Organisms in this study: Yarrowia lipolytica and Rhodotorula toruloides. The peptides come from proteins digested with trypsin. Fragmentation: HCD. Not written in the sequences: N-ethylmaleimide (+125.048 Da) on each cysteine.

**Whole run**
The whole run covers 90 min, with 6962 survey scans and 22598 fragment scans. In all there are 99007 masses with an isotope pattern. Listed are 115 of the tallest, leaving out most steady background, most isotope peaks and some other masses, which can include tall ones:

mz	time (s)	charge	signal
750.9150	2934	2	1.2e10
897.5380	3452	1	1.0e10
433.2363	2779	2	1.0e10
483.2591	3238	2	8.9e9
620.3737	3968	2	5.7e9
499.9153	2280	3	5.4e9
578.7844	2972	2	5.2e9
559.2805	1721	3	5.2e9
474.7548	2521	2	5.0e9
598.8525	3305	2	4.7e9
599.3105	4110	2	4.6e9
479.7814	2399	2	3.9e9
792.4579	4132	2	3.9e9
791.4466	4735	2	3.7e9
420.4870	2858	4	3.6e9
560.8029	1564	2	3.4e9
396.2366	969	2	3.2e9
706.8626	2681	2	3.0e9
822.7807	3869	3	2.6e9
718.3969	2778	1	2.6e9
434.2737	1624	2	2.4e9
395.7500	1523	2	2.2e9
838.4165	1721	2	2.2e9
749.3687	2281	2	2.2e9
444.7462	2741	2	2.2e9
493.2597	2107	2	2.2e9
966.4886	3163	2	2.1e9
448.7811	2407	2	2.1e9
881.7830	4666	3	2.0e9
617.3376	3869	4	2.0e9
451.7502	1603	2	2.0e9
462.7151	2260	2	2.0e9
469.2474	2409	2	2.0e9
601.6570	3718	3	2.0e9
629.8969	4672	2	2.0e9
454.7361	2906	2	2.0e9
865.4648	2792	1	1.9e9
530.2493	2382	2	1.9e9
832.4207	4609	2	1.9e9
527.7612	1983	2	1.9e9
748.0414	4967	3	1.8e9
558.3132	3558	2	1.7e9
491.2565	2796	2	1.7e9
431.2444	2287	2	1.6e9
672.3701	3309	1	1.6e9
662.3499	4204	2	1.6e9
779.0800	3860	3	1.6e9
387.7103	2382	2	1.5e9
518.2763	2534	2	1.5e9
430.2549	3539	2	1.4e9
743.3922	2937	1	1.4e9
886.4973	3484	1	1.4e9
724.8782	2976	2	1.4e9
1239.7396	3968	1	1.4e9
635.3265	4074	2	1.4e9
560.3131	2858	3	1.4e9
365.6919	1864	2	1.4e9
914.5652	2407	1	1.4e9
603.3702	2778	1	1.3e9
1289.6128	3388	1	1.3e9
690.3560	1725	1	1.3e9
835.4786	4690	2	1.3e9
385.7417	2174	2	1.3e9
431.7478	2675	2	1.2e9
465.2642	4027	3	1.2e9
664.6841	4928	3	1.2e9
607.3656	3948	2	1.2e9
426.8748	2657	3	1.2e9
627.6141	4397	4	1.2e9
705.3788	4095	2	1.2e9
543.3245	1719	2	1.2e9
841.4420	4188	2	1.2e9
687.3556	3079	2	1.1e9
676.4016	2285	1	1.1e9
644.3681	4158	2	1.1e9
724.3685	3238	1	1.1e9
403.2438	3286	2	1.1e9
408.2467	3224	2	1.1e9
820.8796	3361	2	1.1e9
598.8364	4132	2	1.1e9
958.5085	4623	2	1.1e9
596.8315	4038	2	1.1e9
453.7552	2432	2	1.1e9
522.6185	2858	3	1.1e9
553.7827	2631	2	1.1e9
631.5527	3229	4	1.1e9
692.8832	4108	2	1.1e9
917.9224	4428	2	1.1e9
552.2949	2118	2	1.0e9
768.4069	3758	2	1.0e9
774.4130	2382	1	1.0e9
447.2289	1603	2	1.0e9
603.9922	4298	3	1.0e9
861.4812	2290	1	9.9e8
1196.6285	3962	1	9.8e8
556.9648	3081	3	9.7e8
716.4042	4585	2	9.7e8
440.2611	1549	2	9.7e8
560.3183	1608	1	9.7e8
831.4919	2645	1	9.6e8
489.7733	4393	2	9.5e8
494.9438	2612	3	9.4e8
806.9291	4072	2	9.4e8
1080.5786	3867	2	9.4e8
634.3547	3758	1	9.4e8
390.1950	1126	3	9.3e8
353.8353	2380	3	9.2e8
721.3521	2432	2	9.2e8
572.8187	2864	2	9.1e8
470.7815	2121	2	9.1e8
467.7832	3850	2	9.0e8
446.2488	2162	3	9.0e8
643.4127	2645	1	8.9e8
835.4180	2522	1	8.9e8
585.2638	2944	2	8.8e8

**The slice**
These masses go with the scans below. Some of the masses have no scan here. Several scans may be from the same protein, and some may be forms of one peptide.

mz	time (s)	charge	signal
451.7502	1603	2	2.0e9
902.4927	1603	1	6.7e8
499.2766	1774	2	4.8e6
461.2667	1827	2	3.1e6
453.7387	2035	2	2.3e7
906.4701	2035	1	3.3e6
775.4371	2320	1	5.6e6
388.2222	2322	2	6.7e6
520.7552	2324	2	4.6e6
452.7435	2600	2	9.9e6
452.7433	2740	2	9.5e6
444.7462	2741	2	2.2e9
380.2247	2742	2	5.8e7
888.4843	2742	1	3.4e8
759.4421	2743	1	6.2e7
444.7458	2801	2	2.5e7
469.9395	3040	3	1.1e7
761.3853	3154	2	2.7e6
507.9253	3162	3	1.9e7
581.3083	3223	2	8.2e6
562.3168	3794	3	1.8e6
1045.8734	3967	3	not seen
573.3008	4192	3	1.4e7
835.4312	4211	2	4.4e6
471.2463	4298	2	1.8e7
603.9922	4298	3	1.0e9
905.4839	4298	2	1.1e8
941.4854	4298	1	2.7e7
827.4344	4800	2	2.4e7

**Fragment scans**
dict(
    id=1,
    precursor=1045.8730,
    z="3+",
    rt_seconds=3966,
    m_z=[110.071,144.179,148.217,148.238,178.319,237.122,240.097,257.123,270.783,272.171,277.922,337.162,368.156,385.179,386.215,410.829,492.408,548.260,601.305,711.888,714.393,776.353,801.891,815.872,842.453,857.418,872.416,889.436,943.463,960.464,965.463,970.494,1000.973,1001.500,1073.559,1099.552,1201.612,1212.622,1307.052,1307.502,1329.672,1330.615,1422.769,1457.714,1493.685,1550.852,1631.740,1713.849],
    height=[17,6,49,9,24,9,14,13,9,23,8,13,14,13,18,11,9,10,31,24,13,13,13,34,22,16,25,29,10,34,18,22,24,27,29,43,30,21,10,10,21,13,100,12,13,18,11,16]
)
Explained peaks:
| m/z | ion |
|---|---|
| 272.17 | y2 |
| 386.22 | y3 |
| 601.31 | y5 |
| 714.39 | y6 |
| 842.45 | y7 |
| 970.49 | y8 |
| 1099.55 | y9 |
| 1212.62 | y10 |
| 1422.77 | y12 |
| 711.89 | y12 2+ |
| 1550.85 | y13 |
| 337.16 | b4 |
| 548.26 | b6 |
| 776.35 | b8 |
| 889.44 | b9 |
| 960.46 | b10 |
| 1073.56 | b11 |
| 1201.61 | b12 |
| 1329.67 | b13 |
| 1457.71 | b14 |
| 1713.85 | b16 |
| 857.42 | b16 2+ |
| 872.42 | b9-NH3 |
| 943.46 | b10-NH3 |
| 257.12 | int(QQ) |
| 110.07 | imm H |
Suggested sequence: GAAHPNPMIALQQQQQPLIEQQLSQNPR [99%]

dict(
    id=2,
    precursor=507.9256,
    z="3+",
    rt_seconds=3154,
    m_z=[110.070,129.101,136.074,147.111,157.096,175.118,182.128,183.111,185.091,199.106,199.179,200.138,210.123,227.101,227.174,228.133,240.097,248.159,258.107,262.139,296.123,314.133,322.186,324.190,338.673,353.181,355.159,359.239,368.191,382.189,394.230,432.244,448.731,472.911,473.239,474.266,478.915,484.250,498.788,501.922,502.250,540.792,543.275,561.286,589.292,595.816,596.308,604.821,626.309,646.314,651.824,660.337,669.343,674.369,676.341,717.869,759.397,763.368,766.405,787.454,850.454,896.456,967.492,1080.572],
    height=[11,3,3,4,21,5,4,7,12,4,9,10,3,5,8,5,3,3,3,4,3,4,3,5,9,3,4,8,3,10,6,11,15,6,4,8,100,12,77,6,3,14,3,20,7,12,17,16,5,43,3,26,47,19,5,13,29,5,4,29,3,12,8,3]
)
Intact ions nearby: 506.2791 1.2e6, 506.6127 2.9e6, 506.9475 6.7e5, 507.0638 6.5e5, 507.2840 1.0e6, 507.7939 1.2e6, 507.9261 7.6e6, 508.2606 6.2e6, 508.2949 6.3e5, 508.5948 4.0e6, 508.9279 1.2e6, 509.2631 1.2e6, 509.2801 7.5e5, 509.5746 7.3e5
Explained peaks:
| m/z | ion |
|---|---|
| 175.12 | y1 |
| 359.24 | y3 |
| 474.27 | y4 |
| 589.29 | y5 |
| 646.31 | y6 |
| 759.40 | y7 |
| 896.46 | y8 |
| 448.73 | y8 2+ |
| 967.49 | y9 |
| 484.25 | y9 2+ |
| 1080.57 | y10 |
| 540.79 | y10 2+ |
| 604.82 | y11 2+ |
| 669.34 | y12 2+ |
| 717.87 | y13 2+ |
| 478.92 | y13 3+ |
| 185.09 | b2 |
| 314.13 | b3 |
| 626.31 | b6 |
| 763.37 | b7 |
| 382.19 | b7 2+ |
| 595.82 | y11-H2O 2+ |
| 596.31 | y11-NH3 2+ |
| 660.34 | y12-H2O 2+ |
| 296.12 | b3-H2O |
| 157.10 | a2 |
| 501.92 | prec-H2O 3+ |
| 502.25 | prec-NH3 3+ |
| 199.11 | int(PE-CO) |
| 227.10 | int(PE) |
| 240.10 | int(EQ-H2O) |
| 258.11 | int(EQ) |
| 322.19 | int(LAH) |
| 355.16 | int(PEQ) |
| 676.34 | int(PEQLAH) |
| 110.07 | imm H |
Suggested sequence: SPEQLAHLGDDLAR [99%]

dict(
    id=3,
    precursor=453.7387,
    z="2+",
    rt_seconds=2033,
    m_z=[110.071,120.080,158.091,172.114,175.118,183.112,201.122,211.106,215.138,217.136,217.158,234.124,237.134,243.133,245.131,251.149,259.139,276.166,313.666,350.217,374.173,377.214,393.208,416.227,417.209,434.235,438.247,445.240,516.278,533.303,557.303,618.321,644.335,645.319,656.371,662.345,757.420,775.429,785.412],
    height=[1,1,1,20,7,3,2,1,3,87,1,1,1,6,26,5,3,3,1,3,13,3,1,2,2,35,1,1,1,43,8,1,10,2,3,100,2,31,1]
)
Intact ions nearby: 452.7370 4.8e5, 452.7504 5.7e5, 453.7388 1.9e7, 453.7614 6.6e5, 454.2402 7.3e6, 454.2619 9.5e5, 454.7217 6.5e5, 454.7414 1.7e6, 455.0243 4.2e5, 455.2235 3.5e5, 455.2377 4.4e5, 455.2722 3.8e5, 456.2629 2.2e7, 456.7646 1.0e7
Explained peaks:
| m/z | ion |
|---|---|
| 175.12 | y1 |
| 276.17 | y2 |
| 377.21 | y3 |
| 434.24 | y4 |
| 533.30 | y5 |
| 662.35 | y6 |
| 775.43 | y7 |
| 245.13 | b2 |
| 374.17 | b3 |
| 158.09 | y1-NH3 |
| 259.14 | y2-NH3 |
| 416.23 | y4-H2O |
| 417.21 | y4-NH3 |
| 516.28 | y5-NH3 |
| 644.34 | y6-H2O |
| 645.32 | y6-NH3 |
| 757.42 | y7-H2O |
| 217.14 | a2 |
| 215.14 | int(LE-CO) |
| 243.13 | int(LE) |
Suggested sequence: MLEVGTTR [99%]

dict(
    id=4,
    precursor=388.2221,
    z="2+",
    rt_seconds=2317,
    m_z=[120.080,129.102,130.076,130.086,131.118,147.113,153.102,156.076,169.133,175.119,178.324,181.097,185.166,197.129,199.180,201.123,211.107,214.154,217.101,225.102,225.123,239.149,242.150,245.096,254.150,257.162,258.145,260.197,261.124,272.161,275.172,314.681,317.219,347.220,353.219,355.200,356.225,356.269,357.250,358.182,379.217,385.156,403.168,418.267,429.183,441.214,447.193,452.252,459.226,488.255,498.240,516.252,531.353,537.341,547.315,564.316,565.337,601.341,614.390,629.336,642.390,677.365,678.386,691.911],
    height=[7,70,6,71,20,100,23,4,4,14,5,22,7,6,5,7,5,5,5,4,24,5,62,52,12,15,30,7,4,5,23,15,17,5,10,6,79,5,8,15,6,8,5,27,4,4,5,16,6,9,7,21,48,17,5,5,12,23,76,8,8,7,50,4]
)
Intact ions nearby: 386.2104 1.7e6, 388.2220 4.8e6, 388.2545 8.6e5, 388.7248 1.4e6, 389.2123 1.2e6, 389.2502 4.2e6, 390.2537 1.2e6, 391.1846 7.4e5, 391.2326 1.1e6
Explained peaks:
| m/z | ion |
|---|---|
| 147.11 | y1 |
| 260.20 | y2 |
| 317.22 | y3 |
| 418.27 | y4 |
| 531.35 | y5 |
| 678.39 | y6 |
| 245.10 | b2 |
| 358.18 | b3 |
| 459.23 | b4 |
| 516.25 | b5 |
| 629.34 | b6 |
| 129.10 | y1-H2O |
| 130.09 | y1-NH3 |
| 201.12 | y4-NH3 2+ |
| 614.39 | y6-CH4SO |
| 181.10 | b2-CH4SO |
| 441.21 | b4-H2O |
| 452.25 | b5-CH4SO |
| 498.24 | b5-H2O |
| 565.34 | b6-CH4SO |
| 217.10 | a2 |
| 488.26 | a5 |
| 601.34 | a6 |
| 356.23 | prec-CH4SO 2+ |
| 379.22 | prec-H2O 2+ |
| 254.15 | int(LTG-H2O) |
| 272.16 | int(LTG) |
Suggested sequence: PM[Oxidation]LTGLK [99%]

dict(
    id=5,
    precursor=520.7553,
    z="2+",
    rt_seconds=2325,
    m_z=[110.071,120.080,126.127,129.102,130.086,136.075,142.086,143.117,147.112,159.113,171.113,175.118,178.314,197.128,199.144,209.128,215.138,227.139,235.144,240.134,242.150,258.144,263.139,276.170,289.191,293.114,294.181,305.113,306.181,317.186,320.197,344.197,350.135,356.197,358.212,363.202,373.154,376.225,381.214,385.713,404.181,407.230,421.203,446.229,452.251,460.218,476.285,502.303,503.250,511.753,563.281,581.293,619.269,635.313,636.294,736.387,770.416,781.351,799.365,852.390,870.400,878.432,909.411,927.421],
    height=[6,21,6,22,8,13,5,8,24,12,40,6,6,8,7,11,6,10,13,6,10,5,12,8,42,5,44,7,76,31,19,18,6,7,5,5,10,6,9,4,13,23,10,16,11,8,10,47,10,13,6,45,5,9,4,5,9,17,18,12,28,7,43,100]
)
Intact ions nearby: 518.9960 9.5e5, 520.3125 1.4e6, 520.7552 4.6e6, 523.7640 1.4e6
Explained peaks:
| m/z | ion |
|---|---|
| 147.11 | y1 |
| 294.18 | y2 |
| 381.21 | y3 |
| 452.25 | y4 |
| 581.29 | y5 |
| 799.37 | y6 |
| 870.40 | y7 |
| 927.42 | y8 |
| 171.11 | b2 |
| 242.15 | b3 |
| 460.22 | b4 |
| 129.10 | y1-H2O |
| 130.09 | y1-NH3 |
| 276.17 | y2-H2O |
| 363.20 | y3-H2O |
| 563.28 | y5-H2O |
| 781.35 | y6-H2O |
| 852.39 | y7-H2O |
| 909.41 | y8-H2O |
| 143.12 | a2 |
| 511.75 | prec-H2O 2+ |
| 120.08 | imm F |
Suggested sequence: IGAW[Dioxidation]EASFK [90%]

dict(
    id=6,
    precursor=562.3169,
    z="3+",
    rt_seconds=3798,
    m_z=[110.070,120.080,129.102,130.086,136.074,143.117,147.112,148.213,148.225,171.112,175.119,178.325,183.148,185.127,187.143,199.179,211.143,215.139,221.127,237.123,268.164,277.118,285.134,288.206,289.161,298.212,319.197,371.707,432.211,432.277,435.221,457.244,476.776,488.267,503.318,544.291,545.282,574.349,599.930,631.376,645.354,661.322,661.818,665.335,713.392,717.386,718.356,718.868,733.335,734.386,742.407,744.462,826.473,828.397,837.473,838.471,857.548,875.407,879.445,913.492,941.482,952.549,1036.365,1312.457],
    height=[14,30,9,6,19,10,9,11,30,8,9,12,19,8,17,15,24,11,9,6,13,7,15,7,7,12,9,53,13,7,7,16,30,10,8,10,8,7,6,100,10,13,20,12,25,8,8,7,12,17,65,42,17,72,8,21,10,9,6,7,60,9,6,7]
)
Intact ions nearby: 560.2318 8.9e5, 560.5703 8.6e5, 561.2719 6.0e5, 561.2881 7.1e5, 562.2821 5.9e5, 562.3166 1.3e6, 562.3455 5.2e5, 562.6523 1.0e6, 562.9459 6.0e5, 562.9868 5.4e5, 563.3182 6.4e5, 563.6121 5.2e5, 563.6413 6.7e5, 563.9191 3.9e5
Explained peaks:
| m/z | ion |
|---|---|
| 147.11 | y1 |
| 319.20 | y3 |
| 432.28 | y4 |
| 503.32 | y5 |
| 574.35 | y6 |
| 631.38 | y7 |
| 744.46 | y8 |
| 857.55 | y9 |
| 171.11 | b2 |
| 665.34 | b8 |
| 828.40 | b9 |
| 941.48 | b10 |
| 129.10 | y1-H2O |
| 130.09 | y1-NH3 |
| 645.35 | y14-NH3 2+ |
| 713.39 | y15-H2O 2+ |
| 143.12 | a2 |
| 913.49 | a10 |
| 110.07 | imm H |
| 136.07 | imm Y |
Suggested sequence: GLAHATGGYLLGAALTAK [99%]
Probable second peptide in the scan: GLPLPPIGSGSK (2+), giving b3 268.16, y5 435.22, y8 742.41, y10 952.55

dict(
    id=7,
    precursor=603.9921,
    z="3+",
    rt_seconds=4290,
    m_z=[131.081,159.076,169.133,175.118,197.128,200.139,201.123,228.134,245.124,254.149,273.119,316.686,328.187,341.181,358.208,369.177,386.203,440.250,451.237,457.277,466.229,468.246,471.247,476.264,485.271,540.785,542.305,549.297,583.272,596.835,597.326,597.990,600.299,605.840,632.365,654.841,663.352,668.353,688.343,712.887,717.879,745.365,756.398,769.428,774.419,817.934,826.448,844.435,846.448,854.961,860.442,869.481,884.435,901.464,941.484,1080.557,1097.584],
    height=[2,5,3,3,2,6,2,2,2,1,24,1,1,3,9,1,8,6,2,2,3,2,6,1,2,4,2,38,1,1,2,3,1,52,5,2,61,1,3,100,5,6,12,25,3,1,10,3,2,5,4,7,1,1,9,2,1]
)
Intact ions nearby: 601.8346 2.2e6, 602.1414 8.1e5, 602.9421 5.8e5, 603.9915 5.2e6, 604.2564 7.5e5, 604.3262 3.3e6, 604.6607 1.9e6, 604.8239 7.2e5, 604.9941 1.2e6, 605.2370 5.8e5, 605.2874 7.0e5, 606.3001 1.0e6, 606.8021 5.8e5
Explained peaks: no assignments
Suggested sequence: unidentified

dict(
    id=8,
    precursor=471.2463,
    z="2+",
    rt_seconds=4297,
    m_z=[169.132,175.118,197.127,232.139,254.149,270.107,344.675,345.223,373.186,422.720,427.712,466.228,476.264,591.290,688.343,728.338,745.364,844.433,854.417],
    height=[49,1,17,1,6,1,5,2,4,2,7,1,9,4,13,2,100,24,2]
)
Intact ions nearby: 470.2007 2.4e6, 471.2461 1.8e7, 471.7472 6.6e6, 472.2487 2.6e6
Explained peaks:
| m/z | ion |
|---|---|
| 175.12 | y1 |
| 232.14 | y2 |
| 345.22 | y3 |
| 476.26 | y4 |
| 591.29 | y5 |
| 688.34 | y6 |
| 344.68 | y6 2+ |
| 745.36 | y7 |
| 373.19 | y7 2+ |
| 844.43 | y8 |
| 422.72 | y8 2+ |
| 197.13 | b2 |
| 254.15 | b3 |
| 466.23 | b5 |
| 728.34 | y7-NH3 |
| 169.13 | a2 |
| 270.11 | int(GPD) |
Suggested sequence: PVGPDMLGR [99%]

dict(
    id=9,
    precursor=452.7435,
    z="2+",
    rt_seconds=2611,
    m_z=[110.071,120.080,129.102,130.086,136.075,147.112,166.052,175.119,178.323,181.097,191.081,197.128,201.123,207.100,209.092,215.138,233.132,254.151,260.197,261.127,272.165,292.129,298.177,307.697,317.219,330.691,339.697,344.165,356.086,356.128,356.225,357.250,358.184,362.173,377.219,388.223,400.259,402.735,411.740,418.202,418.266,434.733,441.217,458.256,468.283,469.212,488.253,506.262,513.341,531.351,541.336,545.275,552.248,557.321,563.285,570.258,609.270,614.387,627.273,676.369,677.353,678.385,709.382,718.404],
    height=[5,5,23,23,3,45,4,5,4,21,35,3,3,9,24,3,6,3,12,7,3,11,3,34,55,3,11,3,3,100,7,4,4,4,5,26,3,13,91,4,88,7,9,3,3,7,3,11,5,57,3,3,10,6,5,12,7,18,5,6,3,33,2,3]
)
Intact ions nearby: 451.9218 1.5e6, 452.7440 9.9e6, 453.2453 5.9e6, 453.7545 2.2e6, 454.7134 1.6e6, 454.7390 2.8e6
Against scan 4, the neutral mass is about 129.04 Da heavier. Shared peaks include scan 4's y1, y2, y3, y4, y5 and y6.
Explained peaks:
| m/z | ion |
|---|---|
| 147.11 | y1 |
| 260.20 | y2 |
| 317.22 | y3 |
| 418.27 | y4 |
| 531.35 | y5 |
| 678.39 | y6 |
| 339.70 | y6 2+ |
| 388.22 | y7 2+ |
| 129.10 | y1-H2O |
| 130.09 | y1-NH3 |
| 400.26 | y4-H2O |
| 201.12 | y4-NH3 2+ |
| 513.34 | y5-H2O |
| 614.39 | y6-CH4SO |
| 307.70 | y6-CH4SO 2+ |
| 330.69 | y6-H2O 2+ |
| 356.23 | y7-CH4SO 2+ |
| 209.09 | b2-H2O |
| 356.13 | b3-H2O |
| 469.21 | b4-H2O |
| 570.26 | b5-H2O |
| 197.13 | int(LT-H2O) |
| 215.14 | int(LT) |
| 233.13 | int(M[Oxidation]L-CO) |
| 261.13 | int(M[Oxidation]L) |
| 344.17 | int(M[Oxidation]LT-H2O) |
| 362.17 | int(M[Oxidation]LT) |
Suggested sequence: EPM[Oxidation]LTGLK [99%]

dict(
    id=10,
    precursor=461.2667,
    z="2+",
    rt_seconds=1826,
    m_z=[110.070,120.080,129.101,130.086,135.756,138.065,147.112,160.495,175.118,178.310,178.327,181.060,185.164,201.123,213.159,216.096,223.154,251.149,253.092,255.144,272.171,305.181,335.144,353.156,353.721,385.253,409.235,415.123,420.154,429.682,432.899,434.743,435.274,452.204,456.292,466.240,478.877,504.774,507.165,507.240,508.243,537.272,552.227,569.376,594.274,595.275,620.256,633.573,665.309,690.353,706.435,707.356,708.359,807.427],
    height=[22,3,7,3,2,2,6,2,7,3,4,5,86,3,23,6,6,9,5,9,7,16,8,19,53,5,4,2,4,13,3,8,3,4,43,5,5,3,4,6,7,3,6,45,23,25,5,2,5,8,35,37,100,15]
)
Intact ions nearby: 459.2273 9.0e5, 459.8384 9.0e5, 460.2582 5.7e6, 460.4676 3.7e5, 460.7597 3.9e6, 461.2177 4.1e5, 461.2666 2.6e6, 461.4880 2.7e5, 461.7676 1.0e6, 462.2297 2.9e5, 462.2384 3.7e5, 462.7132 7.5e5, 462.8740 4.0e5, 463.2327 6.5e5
Explained peaks:
| m/z | ion |
|---|---|
| 175.12 | y1 |
| 272.17 | y2 |
| 385.25 | y3 |
| 456.29 | y4 |
| 569.38 | y5 |
| 706.44 | y6 |
| 353.72 | y6 2+ |
| 216.10 | b2 |
| 353.16 | b3 |
| 466.24 | b4 |
| 537.27 | b5 |
| 255.14 | y2-NH3 |
| 409.24 | y7-NH3 2+ |
| 335.14 | b3-H2O |
| 110.07 | imm H |
Suggested sequence: SQHLALPR [99%]
Probable second peptide in the scan: LVLSSDGTK (2+), giving y1 147.11, b2 213.16, y3 305.18, y5 507.24, y6 594.27, y7 707.36

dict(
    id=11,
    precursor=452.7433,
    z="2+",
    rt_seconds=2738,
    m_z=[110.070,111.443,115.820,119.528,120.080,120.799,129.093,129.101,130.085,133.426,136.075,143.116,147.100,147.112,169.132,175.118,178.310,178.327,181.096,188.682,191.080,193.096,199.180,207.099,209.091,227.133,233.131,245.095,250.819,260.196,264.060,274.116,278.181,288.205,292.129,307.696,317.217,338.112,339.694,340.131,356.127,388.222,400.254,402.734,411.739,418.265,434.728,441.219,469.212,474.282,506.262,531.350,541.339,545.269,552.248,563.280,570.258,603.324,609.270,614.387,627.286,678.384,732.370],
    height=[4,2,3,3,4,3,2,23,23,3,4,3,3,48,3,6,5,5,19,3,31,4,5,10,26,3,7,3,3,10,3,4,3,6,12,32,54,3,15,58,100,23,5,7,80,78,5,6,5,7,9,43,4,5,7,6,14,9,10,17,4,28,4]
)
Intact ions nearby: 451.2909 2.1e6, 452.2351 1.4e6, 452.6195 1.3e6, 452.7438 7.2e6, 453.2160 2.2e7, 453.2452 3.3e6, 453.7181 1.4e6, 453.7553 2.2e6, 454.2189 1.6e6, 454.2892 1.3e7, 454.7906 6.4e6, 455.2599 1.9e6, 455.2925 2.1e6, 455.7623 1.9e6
Same precursor as scan 9, but 2 min later. Recurring here: scan 9's y1, y2, y3, y4, y5, y6, y6 2+ and y7 2+.
Explained peaks:
| m/z | ion |
|---|---|
| 147.11 | y1 |
| 260.20 | y2 |
| 317.22 | y3 |
| 418.27 | y4 |
| 531.35 | y5 |
| 678.38 | y6 |
| 339.69 | y6 2+ |
| 388.22 | y7 2+ |
| 129.10 | y1-H2O |
| 130.09 | y1-NH3 |
| 400.25 | y4-H2O |
| 614.39 | y6-CH4SO |
| 307.70 | y6-CH4SO 2+ |
| 209.09 | b2-H2O |
| 356.13 | b3-H2O |
| 469.21 | b4-H2O |
| 570.26 | b5-H2O |
| 245.10 | int(PM[Oxidation]) |
Suggested sequence: EPM[Oxidation]LTGLK [99%]

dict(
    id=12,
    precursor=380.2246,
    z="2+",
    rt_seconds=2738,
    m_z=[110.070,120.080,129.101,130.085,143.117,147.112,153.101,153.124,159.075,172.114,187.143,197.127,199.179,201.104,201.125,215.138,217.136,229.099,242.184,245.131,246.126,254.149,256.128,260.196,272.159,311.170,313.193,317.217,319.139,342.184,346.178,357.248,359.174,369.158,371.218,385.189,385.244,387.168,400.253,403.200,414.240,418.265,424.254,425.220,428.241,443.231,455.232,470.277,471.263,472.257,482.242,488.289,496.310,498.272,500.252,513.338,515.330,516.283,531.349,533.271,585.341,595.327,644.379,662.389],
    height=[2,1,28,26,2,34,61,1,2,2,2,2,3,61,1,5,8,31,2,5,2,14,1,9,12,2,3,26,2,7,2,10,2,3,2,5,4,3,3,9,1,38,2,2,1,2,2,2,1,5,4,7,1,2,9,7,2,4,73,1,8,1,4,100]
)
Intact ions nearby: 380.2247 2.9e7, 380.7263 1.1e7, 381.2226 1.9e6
Relative to scan 4, the neutral mass is about 16.00 Da lighter. Recurring here: that scan's y1, y2, y3, y4 and y5. Shifted by that mass: that scan's b2 to 229.10, b3 to 342.18, b4 to 443.23, b5 to 500.25, y6 to 662.39.
Explained peaks:
| m/z | ion |
|---|---|
| 147.11 | y1 |
| 260.20 | y2 |
| 317.22 | y3 |
| 418.27 | y4 |
| 531.35 | y5 |
| 662.39 | y6 |
| 229.10 | b2 |
| 342.18 | b3 |
| 443.23 | b4 |
| 500.25 | b5 |
| 129.10 | y1-H2O |
| 130.09 | y1-NH3 |
| 242.18 | y2-H2O |
| 400.25 | y4-H2O |
| 201.13 | y4-NH3 2+ |
| 513.34 | y5-H2O |
| 644.38 | y6-H2O |
| 425.22 | b4-H2O |
| 482.24 | b5-H2O |
| 595.33 | b6-H2O |
| 201.10 | a2 |
| 472.26 | a5 |
| 371.22 | prec-H2O 2+ |
| 159.08 | int(TG) |
| 187.14 | int(LT-CO) |
| 197.13 | int(LT-H2O) |
| 215.14 | int(LT) |
| 217.14 | int(ML-CO) |
| 245.13 | int(ML) |
| 254.15 | int(LTG-H2O) |
| 272.16 | int(LTG) |
| 346.18 | int(MLT) |
| 385.24 | int(LTGL) |
| 403.20 | int(MLTG) |
Suggested sequence: PMLTGLK [99%]

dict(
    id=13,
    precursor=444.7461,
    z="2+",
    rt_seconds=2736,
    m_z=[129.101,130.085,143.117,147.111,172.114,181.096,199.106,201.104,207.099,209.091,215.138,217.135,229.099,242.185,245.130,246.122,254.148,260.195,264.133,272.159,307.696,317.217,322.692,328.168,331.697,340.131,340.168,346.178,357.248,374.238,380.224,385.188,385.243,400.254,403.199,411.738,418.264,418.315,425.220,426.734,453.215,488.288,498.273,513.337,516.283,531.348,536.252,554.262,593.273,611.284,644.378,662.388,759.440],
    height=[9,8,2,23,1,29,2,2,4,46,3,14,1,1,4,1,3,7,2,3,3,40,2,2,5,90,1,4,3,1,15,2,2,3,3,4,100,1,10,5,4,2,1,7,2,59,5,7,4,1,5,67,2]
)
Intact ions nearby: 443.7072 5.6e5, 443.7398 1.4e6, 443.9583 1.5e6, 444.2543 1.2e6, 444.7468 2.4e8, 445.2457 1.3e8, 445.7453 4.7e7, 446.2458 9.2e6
Against scan 11, the neutral mass is about 15.99 Da lighter. Shared peaks include that scan's y1, y2, y3, y4 and y5. Shifted by that mass, divided by the ion's charge: scan 11's y6 to 662.39, y6 2+ to 331.70, y7 2+ to 380.22.
Explained peaks:
| m/z | ion |
|---|---|
| 147.11 | y1 |
| 260.20 | y2 |
| 317.22 | y3 |
| 418.26 | y4 |
| 531.35 | y5 |
| 662.39 | y6 |
| 331.70 | y6 2+ |
| 759.44 | y7 |
| 380.22 | y7 2+ |
| 129.10 | y1-H2O |
| 130.09 | y1-NH3 |
| 242.19 | y2-H2O |
| 400.25 | y4-H2O |
| 513.34 | y5-H2O |
| 644.38 | y6-H2O |
| 322.69 | y6-H2O 2+ |
| 209.09 | b2-H2O |
| 340.13 | b3-H2O |
| 453.22 | b4-H2O |
| 554.26 | b5-H2O |
| 611.28 | b6-H2O |
| 199.11 | a2 |
| 201.10 | int(PM-CO) |
| 215.14 | int(LT) |
| 217.14 | int(ML-CO) |
| 229.10 | int(PM) |
| 245.13 | int(ML) |
| 254.15 | int(LTG-H2O) |
| 272.16 | int(LTG) |
| 328.17 | int(MLT-H2O) |
| 346.18 | int(MLT) |
| 385.24 | int(LTGL) |
| 403.20 | int(MLTG) |
Suggested sequence: EPMLTGLK [99%]

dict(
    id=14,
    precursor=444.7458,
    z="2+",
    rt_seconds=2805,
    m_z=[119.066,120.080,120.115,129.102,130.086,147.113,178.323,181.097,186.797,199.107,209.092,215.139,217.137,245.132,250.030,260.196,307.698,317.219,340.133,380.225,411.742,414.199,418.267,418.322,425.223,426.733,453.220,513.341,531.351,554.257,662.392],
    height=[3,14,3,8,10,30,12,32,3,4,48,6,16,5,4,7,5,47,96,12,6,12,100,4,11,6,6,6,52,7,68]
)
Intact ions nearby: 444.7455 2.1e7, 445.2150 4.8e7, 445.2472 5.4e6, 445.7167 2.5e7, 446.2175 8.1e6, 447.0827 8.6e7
Same precursor as scan 13. Recurring here: scan 13's y1, y2, y3, y4, y5, y6 and y7 2+.
Explained peaks:
| m/z | ion |
|---|---|
| 147.11 | y1 |
| 260.20 | y2 |
| 317.22 | y3 |
| 418.27 | y4 |
| 531.35 | y5 |
| 662.39 | y6 |
| 380.23 | y7 2+ |
| 129.10 | y1-H2O |
| 130.09 | y1-NH3 |
| 513.34 | y5-H2O |
| 209.09 | b2-H2O |
| 340.13 | b3-H2O |
| 453.22 | b4-H2O |
| 199.11 | a2 |
| 215.14 | int(LT) |
| 217.14 | int(ML-CO) |
| 245.13 | int(ML) |
Suggested sequence: EPMLTGLK [99%]

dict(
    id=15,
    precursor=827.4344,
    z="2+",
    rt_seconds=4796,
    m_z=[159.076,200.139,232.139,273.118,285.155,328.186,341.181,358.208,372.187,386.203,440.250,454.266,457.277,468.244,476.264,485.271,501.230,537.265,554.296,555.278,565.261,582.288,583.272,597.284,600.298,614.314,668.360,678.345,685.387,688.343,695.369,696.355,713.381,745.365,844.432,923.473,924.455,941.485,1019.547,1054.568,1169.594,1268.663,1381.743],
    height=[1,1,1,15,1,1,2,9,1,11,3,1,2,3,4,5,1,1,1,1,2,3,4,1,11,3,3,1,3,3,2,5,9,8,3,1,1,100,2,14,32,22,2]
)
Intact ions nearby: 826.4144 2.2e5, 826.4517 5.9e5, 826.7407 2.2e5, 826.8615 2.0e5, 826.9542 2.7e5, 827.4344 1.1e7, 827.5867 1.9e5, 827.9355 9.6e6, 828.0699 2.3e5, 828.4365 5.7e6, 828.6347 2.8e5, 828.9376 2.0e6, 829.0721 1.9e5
Compared with scan 8, this peptide measures about 712.38 Da heavier. The peaks in common include scan 8's y2, y4, y6, y7 and y8.
Explained peaks:
| m/z | ion |
|---|---|
| 232.14 | y2 |
| 476.26 | y4 |
| 688.34 | y6 |
| 745.37 | y7 |
| 844.43 | y8 |
| 941.49 | y9 |
| 1054.57 | y10 |
| 1169.59 | y11 |
| 1268.66 | y12 |
| 1381.74 | y13 |
| 159.08 | b2 |
| 273.12 | b3 |
| 386.20 | b4 |
| 485.27 | b5 |
| 600.30 | b6 |
| 713.38 | b7 |
| 923.47 | y9-H2O |
| 924.46 | y9-NH3 |
| 468.24 | b5-NH3 |
| 582.29 | b6-H2O |
| 583.27 | b6-NH3 |
| 695.37 | b7-H2O |
| 696.36 | b7-NH3 |
| 358.21 | a4 |
| 457.28 | a5 |
| 685.39 | a7 |
| 285.16 | int(GNI) |
| 328.19 | int(IVD) |
Suggested sequence: TGNIVDIPVGPDMLGR [99%]

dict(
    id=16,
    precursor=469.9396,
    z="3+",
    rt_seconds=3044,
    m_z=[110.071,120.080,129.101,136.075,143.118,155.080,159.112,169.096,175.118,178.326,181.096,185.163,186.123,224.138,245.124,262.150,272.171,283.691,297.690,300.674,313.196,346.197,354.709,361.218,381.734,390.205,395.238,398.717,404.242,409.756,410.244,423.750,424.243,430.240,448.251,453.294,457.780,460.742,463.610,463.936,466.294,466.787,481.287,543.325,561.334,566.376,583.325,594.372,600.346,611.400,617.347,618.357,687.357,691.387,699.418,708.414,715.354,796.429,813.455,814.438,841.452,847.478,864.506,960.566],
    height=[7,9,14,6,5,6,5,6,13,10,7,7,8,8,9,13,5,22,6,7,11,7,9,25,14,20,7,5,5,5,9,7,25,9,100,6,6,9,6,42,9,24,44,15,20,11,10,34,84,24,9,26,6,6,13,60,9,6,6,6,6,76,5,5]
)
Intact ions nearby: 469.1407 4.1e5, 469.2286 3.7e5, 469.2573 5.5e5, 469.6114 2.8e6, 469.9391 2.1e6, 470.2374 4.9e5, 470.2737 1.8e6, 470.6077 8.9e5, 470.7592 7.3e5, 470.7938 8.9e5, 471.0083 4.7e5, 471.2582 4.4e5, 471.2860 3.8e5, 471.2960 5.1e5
Explained peaks: no assignments
Suggested sequence: unassigned

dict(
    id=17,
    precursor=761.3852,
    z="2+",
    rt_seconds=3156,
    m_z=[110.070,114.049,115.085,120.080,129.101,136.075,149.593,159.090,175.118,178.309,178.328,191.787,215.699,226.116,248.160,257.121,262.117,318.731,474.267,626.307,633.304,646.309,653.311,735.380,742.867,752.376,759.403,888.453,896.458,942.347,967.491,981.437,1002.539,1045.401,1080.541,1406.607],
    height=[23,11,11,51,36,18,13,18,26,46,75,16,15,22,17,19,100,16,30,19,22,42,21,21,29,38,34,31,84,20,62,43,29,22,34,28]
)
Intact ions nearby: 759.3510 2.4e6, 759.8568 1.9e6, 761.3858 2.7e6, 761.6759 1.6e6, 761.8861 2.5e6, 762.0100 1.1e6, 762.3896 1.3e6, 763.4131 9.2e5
The same neutral mass as scan 2, at another charge and at about the same time. The peaks in common include scan 2's b6, y1, y4, y6, y7, y8 and y9.
Explained peaks:
| m/z | ion |
|---|---|
| 175.12 | y1 |
| 474.27 | y4 |
| 646.31 | y6 |
| 759.40 | y7 |
| 896.46 | y8 |
| 967.49 | y9 |
| 626.31 | b6 |
| 752.38 | prec-H2O 2+ |
| 110.07 | imm H |
Suggested sequence: SPEQLAHLGDDLAR [90%]

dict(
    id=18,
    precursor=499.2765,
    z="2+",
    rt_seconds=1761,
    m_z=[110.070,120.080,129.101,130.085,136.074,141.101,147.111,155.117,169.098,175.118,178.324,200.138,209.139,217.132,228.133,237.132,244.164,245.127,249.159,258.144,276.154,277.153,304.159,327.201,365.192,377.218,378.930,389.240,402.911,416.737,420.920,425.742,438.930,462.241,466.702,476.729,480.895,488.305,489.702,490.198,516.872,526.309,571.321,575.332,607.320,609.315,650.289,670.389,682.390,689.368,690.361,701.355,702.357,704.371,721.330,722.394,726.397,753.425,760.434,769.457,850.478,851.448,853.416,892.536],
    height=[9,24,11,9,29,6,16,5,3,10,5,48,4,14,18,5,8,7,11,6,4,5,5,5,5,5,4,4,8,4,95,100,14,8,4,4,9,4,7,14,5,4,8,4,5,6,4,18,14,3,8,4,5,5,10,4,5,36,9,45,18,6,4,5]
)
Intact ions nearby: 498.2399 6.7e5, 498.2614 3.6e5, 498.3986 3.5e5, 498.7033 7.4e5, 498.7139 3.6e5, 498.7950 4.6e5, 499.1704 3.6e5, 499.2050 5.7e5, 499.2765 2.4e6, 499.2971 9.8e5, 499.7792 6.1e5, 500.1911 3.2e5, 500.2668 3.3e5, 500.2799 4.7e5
Explained peaks:
| m/z | ion |
|---|---|
| 147.11 | y1 |
| 276.15 | y2 |
| 389.24 | y3 |
| 488.31 | y4 |
| 682.39 | y6 |
| 753.43 | y7 |
| 377.22 | y7 2+ |
| 850.48 | y8 |
| 425.74 | y8 2+ |
| 245.13 | b2 |
| 609.32 | b6 |
| 722.39 | b7 |
| 851.45 | b8 |
| 129.10 | y1-H2O |
| 130.09 | y1-NH3 |
| 258.14 | y2-H2O |
| 416.74 | y8-H2O 2+ |
| 217.13 | a2 |
| 365.19 | int(AGHV) |
| 575.33 | int(PAGHVI) |
| 110.07 | imm H |
| 120.08 | imm F |
Suggested sequence: FPAGHVIEK [99%]

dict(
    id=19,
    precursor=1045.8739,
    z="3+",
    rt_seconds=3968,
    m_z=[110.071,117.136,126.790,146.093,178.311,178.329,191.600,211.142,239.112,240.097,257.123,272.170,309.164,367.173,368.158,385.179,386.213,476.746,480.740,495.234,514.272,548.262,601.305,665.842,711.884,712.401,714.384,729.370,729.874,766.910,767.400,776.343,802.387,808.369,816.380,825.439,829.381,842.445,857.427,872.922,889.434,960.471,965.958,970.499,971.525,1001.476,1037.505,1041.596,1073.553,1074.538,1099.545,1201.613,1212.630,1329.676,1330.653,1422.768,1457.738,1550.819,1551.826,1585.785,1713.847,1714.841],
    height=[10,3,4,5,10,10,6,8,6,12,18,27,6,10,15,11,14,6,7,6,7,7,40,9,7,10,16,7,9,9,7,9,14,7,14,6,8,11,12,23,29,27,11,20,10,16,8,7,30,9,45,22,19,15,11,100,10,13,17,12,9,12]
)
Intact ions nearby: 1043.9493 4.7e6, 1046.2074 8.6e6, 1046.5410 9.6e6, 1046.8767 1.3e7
The same precursor as scan 1 and at about the same time. Recurring here: that scan's y6, y7, y8, y9, y10, y12, y12 2+ and y13.
Explained peaks:
| m/z | ion |
|---|---|
| 272.17 | y2 |
| 386.21 | y3 |
| 514.27 | y4 |
| 601.31 | y5 |
| 714.38 | y6 |
| 842.45 | y7 |
| 970.50 | y8 |
| 1099.55 | y9 |
| 1212.63 | y10 |
| 1422.77 | y12 |
| 711.88 | y12 2+ |
| 1550.82 | y13 |
| 548.26 | b6 |
| 776.34 | b8 |
| 889.43 | b9 |
| 960.47 | b10 |
| 480.74 | b10 2+ |
| 1073.55 | b11 |
| 1201.61 | b12 |
| 1329.68 | b13 |
| 1457.74 | b14 |
| 729.37 | b14 2+ |
| 1585.79 | b15 |
| 1713.85 | b16 |
| 857.43 | b16 2+ |
| 476.75 | y8-H2O 2+ |
| 766.91 | y13-H2O 2+ |
| 767.40 | y13-NH3 2+ |
| 211.14 | int(PL) |
| 257.12 | int(QQ) |
| 385.18 | int(QQQ) |
| 110.07 | imm H |
| 729.87 | b14 2+ isotope |
| 1551.83 | y13 isotope |
| 1714.84 | b16 isotope |
Suggested sequence: GAAHPNPMIALQQQQQPLIEQQLSQNPR [99%]

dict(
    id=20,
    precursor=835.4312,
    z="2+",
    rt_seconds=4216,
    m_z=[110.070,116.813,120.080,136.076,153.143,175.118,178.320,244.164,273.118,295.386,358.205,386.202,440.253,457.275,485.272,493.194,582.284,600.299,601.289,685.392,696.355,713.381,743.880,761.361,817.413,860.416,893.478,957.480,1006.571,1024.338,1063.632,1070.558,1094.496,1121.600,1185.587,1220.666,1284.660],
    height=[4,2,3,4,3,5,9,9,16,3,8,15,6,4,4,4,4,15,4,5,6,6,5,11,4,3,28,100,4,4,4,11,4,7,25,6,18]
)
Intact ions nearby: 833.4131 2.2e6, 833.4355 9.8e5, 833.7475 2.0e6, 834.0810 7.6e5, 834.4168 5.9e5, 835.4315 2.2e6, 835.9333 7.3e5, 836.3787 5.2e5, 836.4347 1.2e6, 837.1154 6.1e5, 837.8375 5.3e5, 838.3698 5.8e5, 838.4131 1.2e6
Relative to scan 15, this peptide measures about 15.99 Da heavier. Shared peaks include that scan's b3, b4, b5, b6 and b7. Moved by the same mass: that scan's y7 to 761.36, y9 to 957.48, y10 to 1070.56, y11 to 1185.59, y12 to 1284.66.
Explained peaks:
| m/z | ion |
|---|---|
| 175.12 | y1 |
| 761.36 | y7 |
| 957.48 | y9 |
| 1070.56 | y10 |
| 1185.59 | y11 |
| 1284.66 | y12 |
| 273.12 | b3 |
| 386.20 | b4 |
| 485.27 | b5 |
| 600.30 | b6 |
| 713.38 | b7 |
| 893.48 | y9-CH4SO |
| 1006.57 | y10-CH4SO |
| 1220.67 | y12-CH4SO |
| 582.28 | b6-H2O |
| 696.36 | b7-NH3 |
| 358.21 | a4 |
| 457.28 | a5 |
Suggested sequence: TGNIVDIPVGPDM[Oxidation]LGR [99%]

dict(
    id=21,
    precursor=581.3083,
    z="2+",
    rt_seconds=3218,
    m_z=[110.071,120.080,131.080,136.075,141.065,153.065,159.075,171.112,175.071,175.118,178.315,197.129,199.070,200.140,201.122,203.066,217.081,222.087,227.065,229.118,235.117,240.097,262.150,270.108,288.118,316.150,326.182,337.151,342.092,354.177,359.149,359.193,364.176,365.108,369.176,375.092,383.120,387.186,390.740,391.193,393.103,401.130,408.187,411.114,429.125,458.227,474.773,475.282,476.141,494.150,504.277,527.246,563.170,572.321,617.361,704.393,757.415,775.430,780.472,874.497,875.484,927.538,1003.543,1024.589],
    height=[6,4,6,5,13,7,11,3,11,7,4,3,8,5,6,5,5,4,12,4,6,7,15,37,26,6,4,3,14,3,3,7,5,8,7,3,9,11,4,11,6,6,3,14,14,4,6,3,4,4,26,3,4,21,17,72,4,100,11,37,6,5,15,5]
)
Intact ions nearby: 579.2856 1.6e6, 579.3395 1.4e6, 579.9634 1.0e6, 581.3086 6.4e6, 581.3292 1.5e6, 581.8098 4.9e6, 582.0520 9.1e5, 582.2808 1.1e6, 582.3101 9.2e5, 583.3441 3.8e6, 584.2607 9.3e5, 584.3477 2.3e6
Explained peaks:
| m/z | ion |
|---|---|
| 175.12 | y1 |
| 262.15 | y2 |
| 391.19 | y3 |
| 504.28 | y4 |
| 617.36 | y5 |
| 704.39 | y6 |
| 775.43 | y7 |
| 874.50 | y8 |
| 1003.54 | y9 |
| 159.08 | b2 |
| 288.12 | b3 |
| 387.19 | b4 |
| 458.23 | b5 |
| 757.42 | y7-H2O |
| 141.07 | b2-H2O |
| 270.11 | b3-H2O |
| 369.18 | b4-H2O |
| 527.25 | b6-H2O |
| 131.08 | a2 |
| 359.19 | a4 |
| 171.11 | int(VA) |
| 199.07 | int(SE-H2O) |
| 201.12 | int(SI) |
| 217.08 | int(SE) |
| 229.12 | int(EV) |
| 316.15 | int(SEV) |
Suggested sequence: ASEVASILESR [99%]

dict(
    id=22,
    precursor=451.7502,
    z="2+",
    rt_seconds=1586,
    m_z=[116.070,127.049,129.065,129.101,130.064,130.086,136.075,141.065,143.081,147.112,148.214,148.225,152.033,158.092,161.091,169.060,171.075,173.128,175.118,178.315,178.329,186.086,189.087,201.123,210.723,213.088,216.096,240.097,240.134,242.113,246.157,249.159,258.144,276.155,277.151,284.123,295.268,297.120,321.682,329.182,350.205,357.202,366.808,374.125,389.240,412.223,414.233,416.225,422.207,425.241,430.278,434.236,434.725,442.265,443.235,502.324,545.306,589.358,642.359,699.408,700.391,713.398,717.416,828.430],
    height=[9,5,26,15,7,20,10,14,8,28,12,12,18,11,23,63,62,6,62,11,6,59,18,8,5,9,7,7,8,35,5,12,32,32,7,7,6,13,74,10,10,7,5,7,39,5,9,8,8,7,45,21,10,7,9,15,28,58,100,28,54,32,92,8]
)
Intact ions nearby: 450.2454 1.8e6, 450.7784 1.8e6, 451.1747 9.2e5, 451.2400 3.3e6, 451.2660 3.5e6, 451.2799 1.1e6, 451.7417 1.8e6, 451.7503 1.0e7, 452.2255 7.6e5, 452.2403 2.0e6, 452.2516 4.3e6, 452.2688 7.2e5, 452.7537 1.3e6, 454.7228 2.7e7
Explained peaks:
| m/z | ion |
|---|---|
| 147.11 | y1 |
| 276.16 | y2 |
| 389.24 | y3 |
| 502.32 | y4 |
| 589.36 | y5 |
| 717.42 | y6 |
| 186.09 | b2 |
| 129.10 | y1-H2O |
| 130.09 | y1-NH3 |
| 258.14 | y2-H2O |
| 699.41 | y6-H2O |
| 700.39 | y6-NH3 |
| 350.21 | y6-H2O 2+ |
| 414.23 | y7-H2O 2+ |
| 169.06 | b2-NH3 |
| 297.12 | b3-NH3 |
| 158.09 | a2 |
| 443.24 | prec-NH3 2+ |
| 173.13 | int(SL-CO) |
| 201.12 | int(SL) |
| 216.10 | int(QS) |
| 329.18 | int(QSL) |
| 442.27 | int(QSLL) |
Suggested sequence: GQQSLLEK [99%]

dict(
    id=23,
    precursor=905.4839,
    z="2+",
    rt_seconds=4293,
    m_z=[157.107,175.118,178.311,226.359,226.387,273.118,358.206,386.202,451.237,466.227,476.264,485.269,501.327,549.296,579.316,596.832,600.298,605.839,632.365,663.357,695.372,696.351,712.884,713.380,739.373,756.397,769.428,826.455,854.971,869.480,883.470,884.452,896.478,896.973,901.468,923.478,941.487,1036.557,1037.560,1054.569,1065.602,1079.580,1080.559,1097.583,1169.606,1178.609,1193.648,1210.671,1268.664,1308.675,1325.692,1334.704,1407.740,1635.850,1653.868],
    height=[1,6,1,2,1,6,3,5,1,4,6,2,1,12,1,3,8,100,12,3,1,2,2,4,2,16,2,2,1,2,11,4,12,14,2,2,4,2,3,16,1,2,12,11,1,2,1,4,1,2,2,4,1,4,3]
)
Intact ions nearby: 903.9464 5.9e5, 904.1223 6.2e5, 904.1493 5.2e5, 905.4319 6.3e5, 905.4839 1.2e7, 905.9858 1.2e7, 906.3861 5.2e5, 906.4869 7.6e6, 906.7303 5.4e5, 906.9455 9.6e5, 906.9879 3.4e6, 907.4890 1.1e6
Explained peaks: no assignments
Suggested sequence: no confident match

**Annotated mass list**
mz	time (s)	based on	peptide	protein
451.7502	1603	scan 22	GQQSLLEK	ATP synthase subunit alpha (A0A2T0A358)
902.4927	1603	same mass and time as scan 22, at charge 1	GQQSLLEK	ATP synthase subunit alpha (A0A2T0A358)
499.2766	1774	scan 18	FPAGHVIEK	BY PROTMAP: gi|342319417|gb|EGU11366.1| tRNA guanine-N7-methyltransferase subunit TRM82 [Rhodotorula glutinis ATCC 204091] (A0A0K3CJP8)
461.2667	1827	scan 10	SQHLALPR	Proteophosphoglycan ppg4 (A0A0K3CKL2)
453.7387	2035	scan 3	MLEVGTTR	BY PROTMAP: gi|342319417|gb|EGU11366.1| tRNA guanine-N7-methyltransferase subunit TRM82 [Rhodotorula glutinis ATCC 204091] (A0A0K3CJP8)
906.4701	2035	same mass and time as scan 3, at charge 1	MLEVGTTR	BY PROTMAP: gi|342319417|gb|EGU11366.1| tRNA guanine-N7-methyltransferase subunit TRM82 [Rhodotorula glutinis ATCC 204091] (A0A0K3CJP8)
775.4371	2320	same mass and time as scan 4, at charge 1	PM[Oxidation]LTGLK	ATP synthase subunit alpha (A0A2T0A358)
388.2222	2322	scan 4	PM[Oxidation]LTGLK	ATP synthase subunit alpha (A0A2T0A358)
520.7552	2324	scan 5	IGAW[Dioxidation]EASFK	ATP synthase subunit alpha (A0A2T0A358)
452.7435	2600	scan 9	EPM[Oxidation]LTGLK	ATP synthase subunit alpha (A0A2T0A358)
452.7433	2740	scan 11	EPM[Oxidation]LTGLK	ATP synthase subunit alpha (A0A2T0A358)
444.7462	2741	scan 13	EPMLTGLK	ATP synthase subunit alpha (A0A2T0A358)
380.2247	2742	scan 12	PMLTGLK	ATP synthase subunit alpha (A0A2T0A358)
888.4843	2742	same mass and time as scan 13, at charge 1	EPMLTGLK	ATP synthase subunit alpha (A0A2T0A358)
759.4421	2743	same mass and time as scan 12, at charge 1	PMLTGLK	ATP synthase subunit alpha (A0A2T0A358)
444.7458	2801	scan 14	EPMLTGLK	ATP synthase subunit alpha (A0A2T0A358)
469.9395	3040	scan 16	unlabelled	-
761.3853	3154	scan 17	SPEQLAHLGDDLAR	Proteophosphoglycan ppg4 (A0A0K3CKL2)
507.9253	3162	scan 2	SPEQLAHLGDDLAR	Proteophosphoglycan ppg4 (A0A0K3CKL2)
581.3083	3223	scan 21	ASEVASILESR	ATP synthase subunit alpha (A0A2T0A358)
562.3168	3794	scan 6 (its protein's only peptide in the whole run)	GLAHATGGYLLGAALTAK	Acetyl-coenzyme A synthetase (A0A1D8NM68) (rests on one peptide)
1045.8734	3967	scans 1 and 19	GAAHPNPMIALQQQQQPLIEQQLSQNPR	Proteophosphoglycan ppg4 (A0A0K3CKL2)
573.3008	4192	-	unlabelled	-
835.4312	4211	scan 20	TGNIVDIPVGPDM[Oxidation]LGR	ATP synthase subunit alpha (A0A2T0A358)
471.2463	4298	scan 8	PVGPDMLGR	ATP synthase subunit alpha (A0A2T0A358)
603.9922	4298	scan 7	unlabelled	-
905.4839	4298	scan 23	unlabelled	-
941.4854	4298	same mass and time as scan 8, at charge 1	PVGPDMLGR	ATP synthase subunit alpha (A0A2T0A358)
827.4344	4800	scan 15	TGNIVDIPVGPDMLGR	ATP synthase subunit alpha (A0A2T0A358)

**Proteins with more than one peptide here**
- Scans 1, 2, 10, 17 and 19: 3 peptides of Proteophosphoglycan ppg4 (FGENESH: predicted gene_10.181, A0A0K3CKL2). These scans cover residues 128-135, 331-344 and 1206-1233 of its 1353 residues.
- Scans 3 and 18: 2 peptides of BY PROTMAP: gi|342319417|gb|EGU11366.1| tRNA guanine-N7-methyltransferase subunit TRM82 [Rhodotorula glutinis ATCC 204091] (FGENESH: predicted gene_8.461, A0A0K3CJP8). These scans cover residues 174-182 and 319-326 of its 583 residues.
- Scans 4, 5, 8, 9, 11, 12, 13, 14, 15, 20, 21 and 22: 7 peptides of ATP synthase subunit alpha (AAT19DRAFT_16359, A0A2T0A358). These scans cover residues 31-41, 117-132, 170-177, 487-495 and 500-507 of its 535 residues.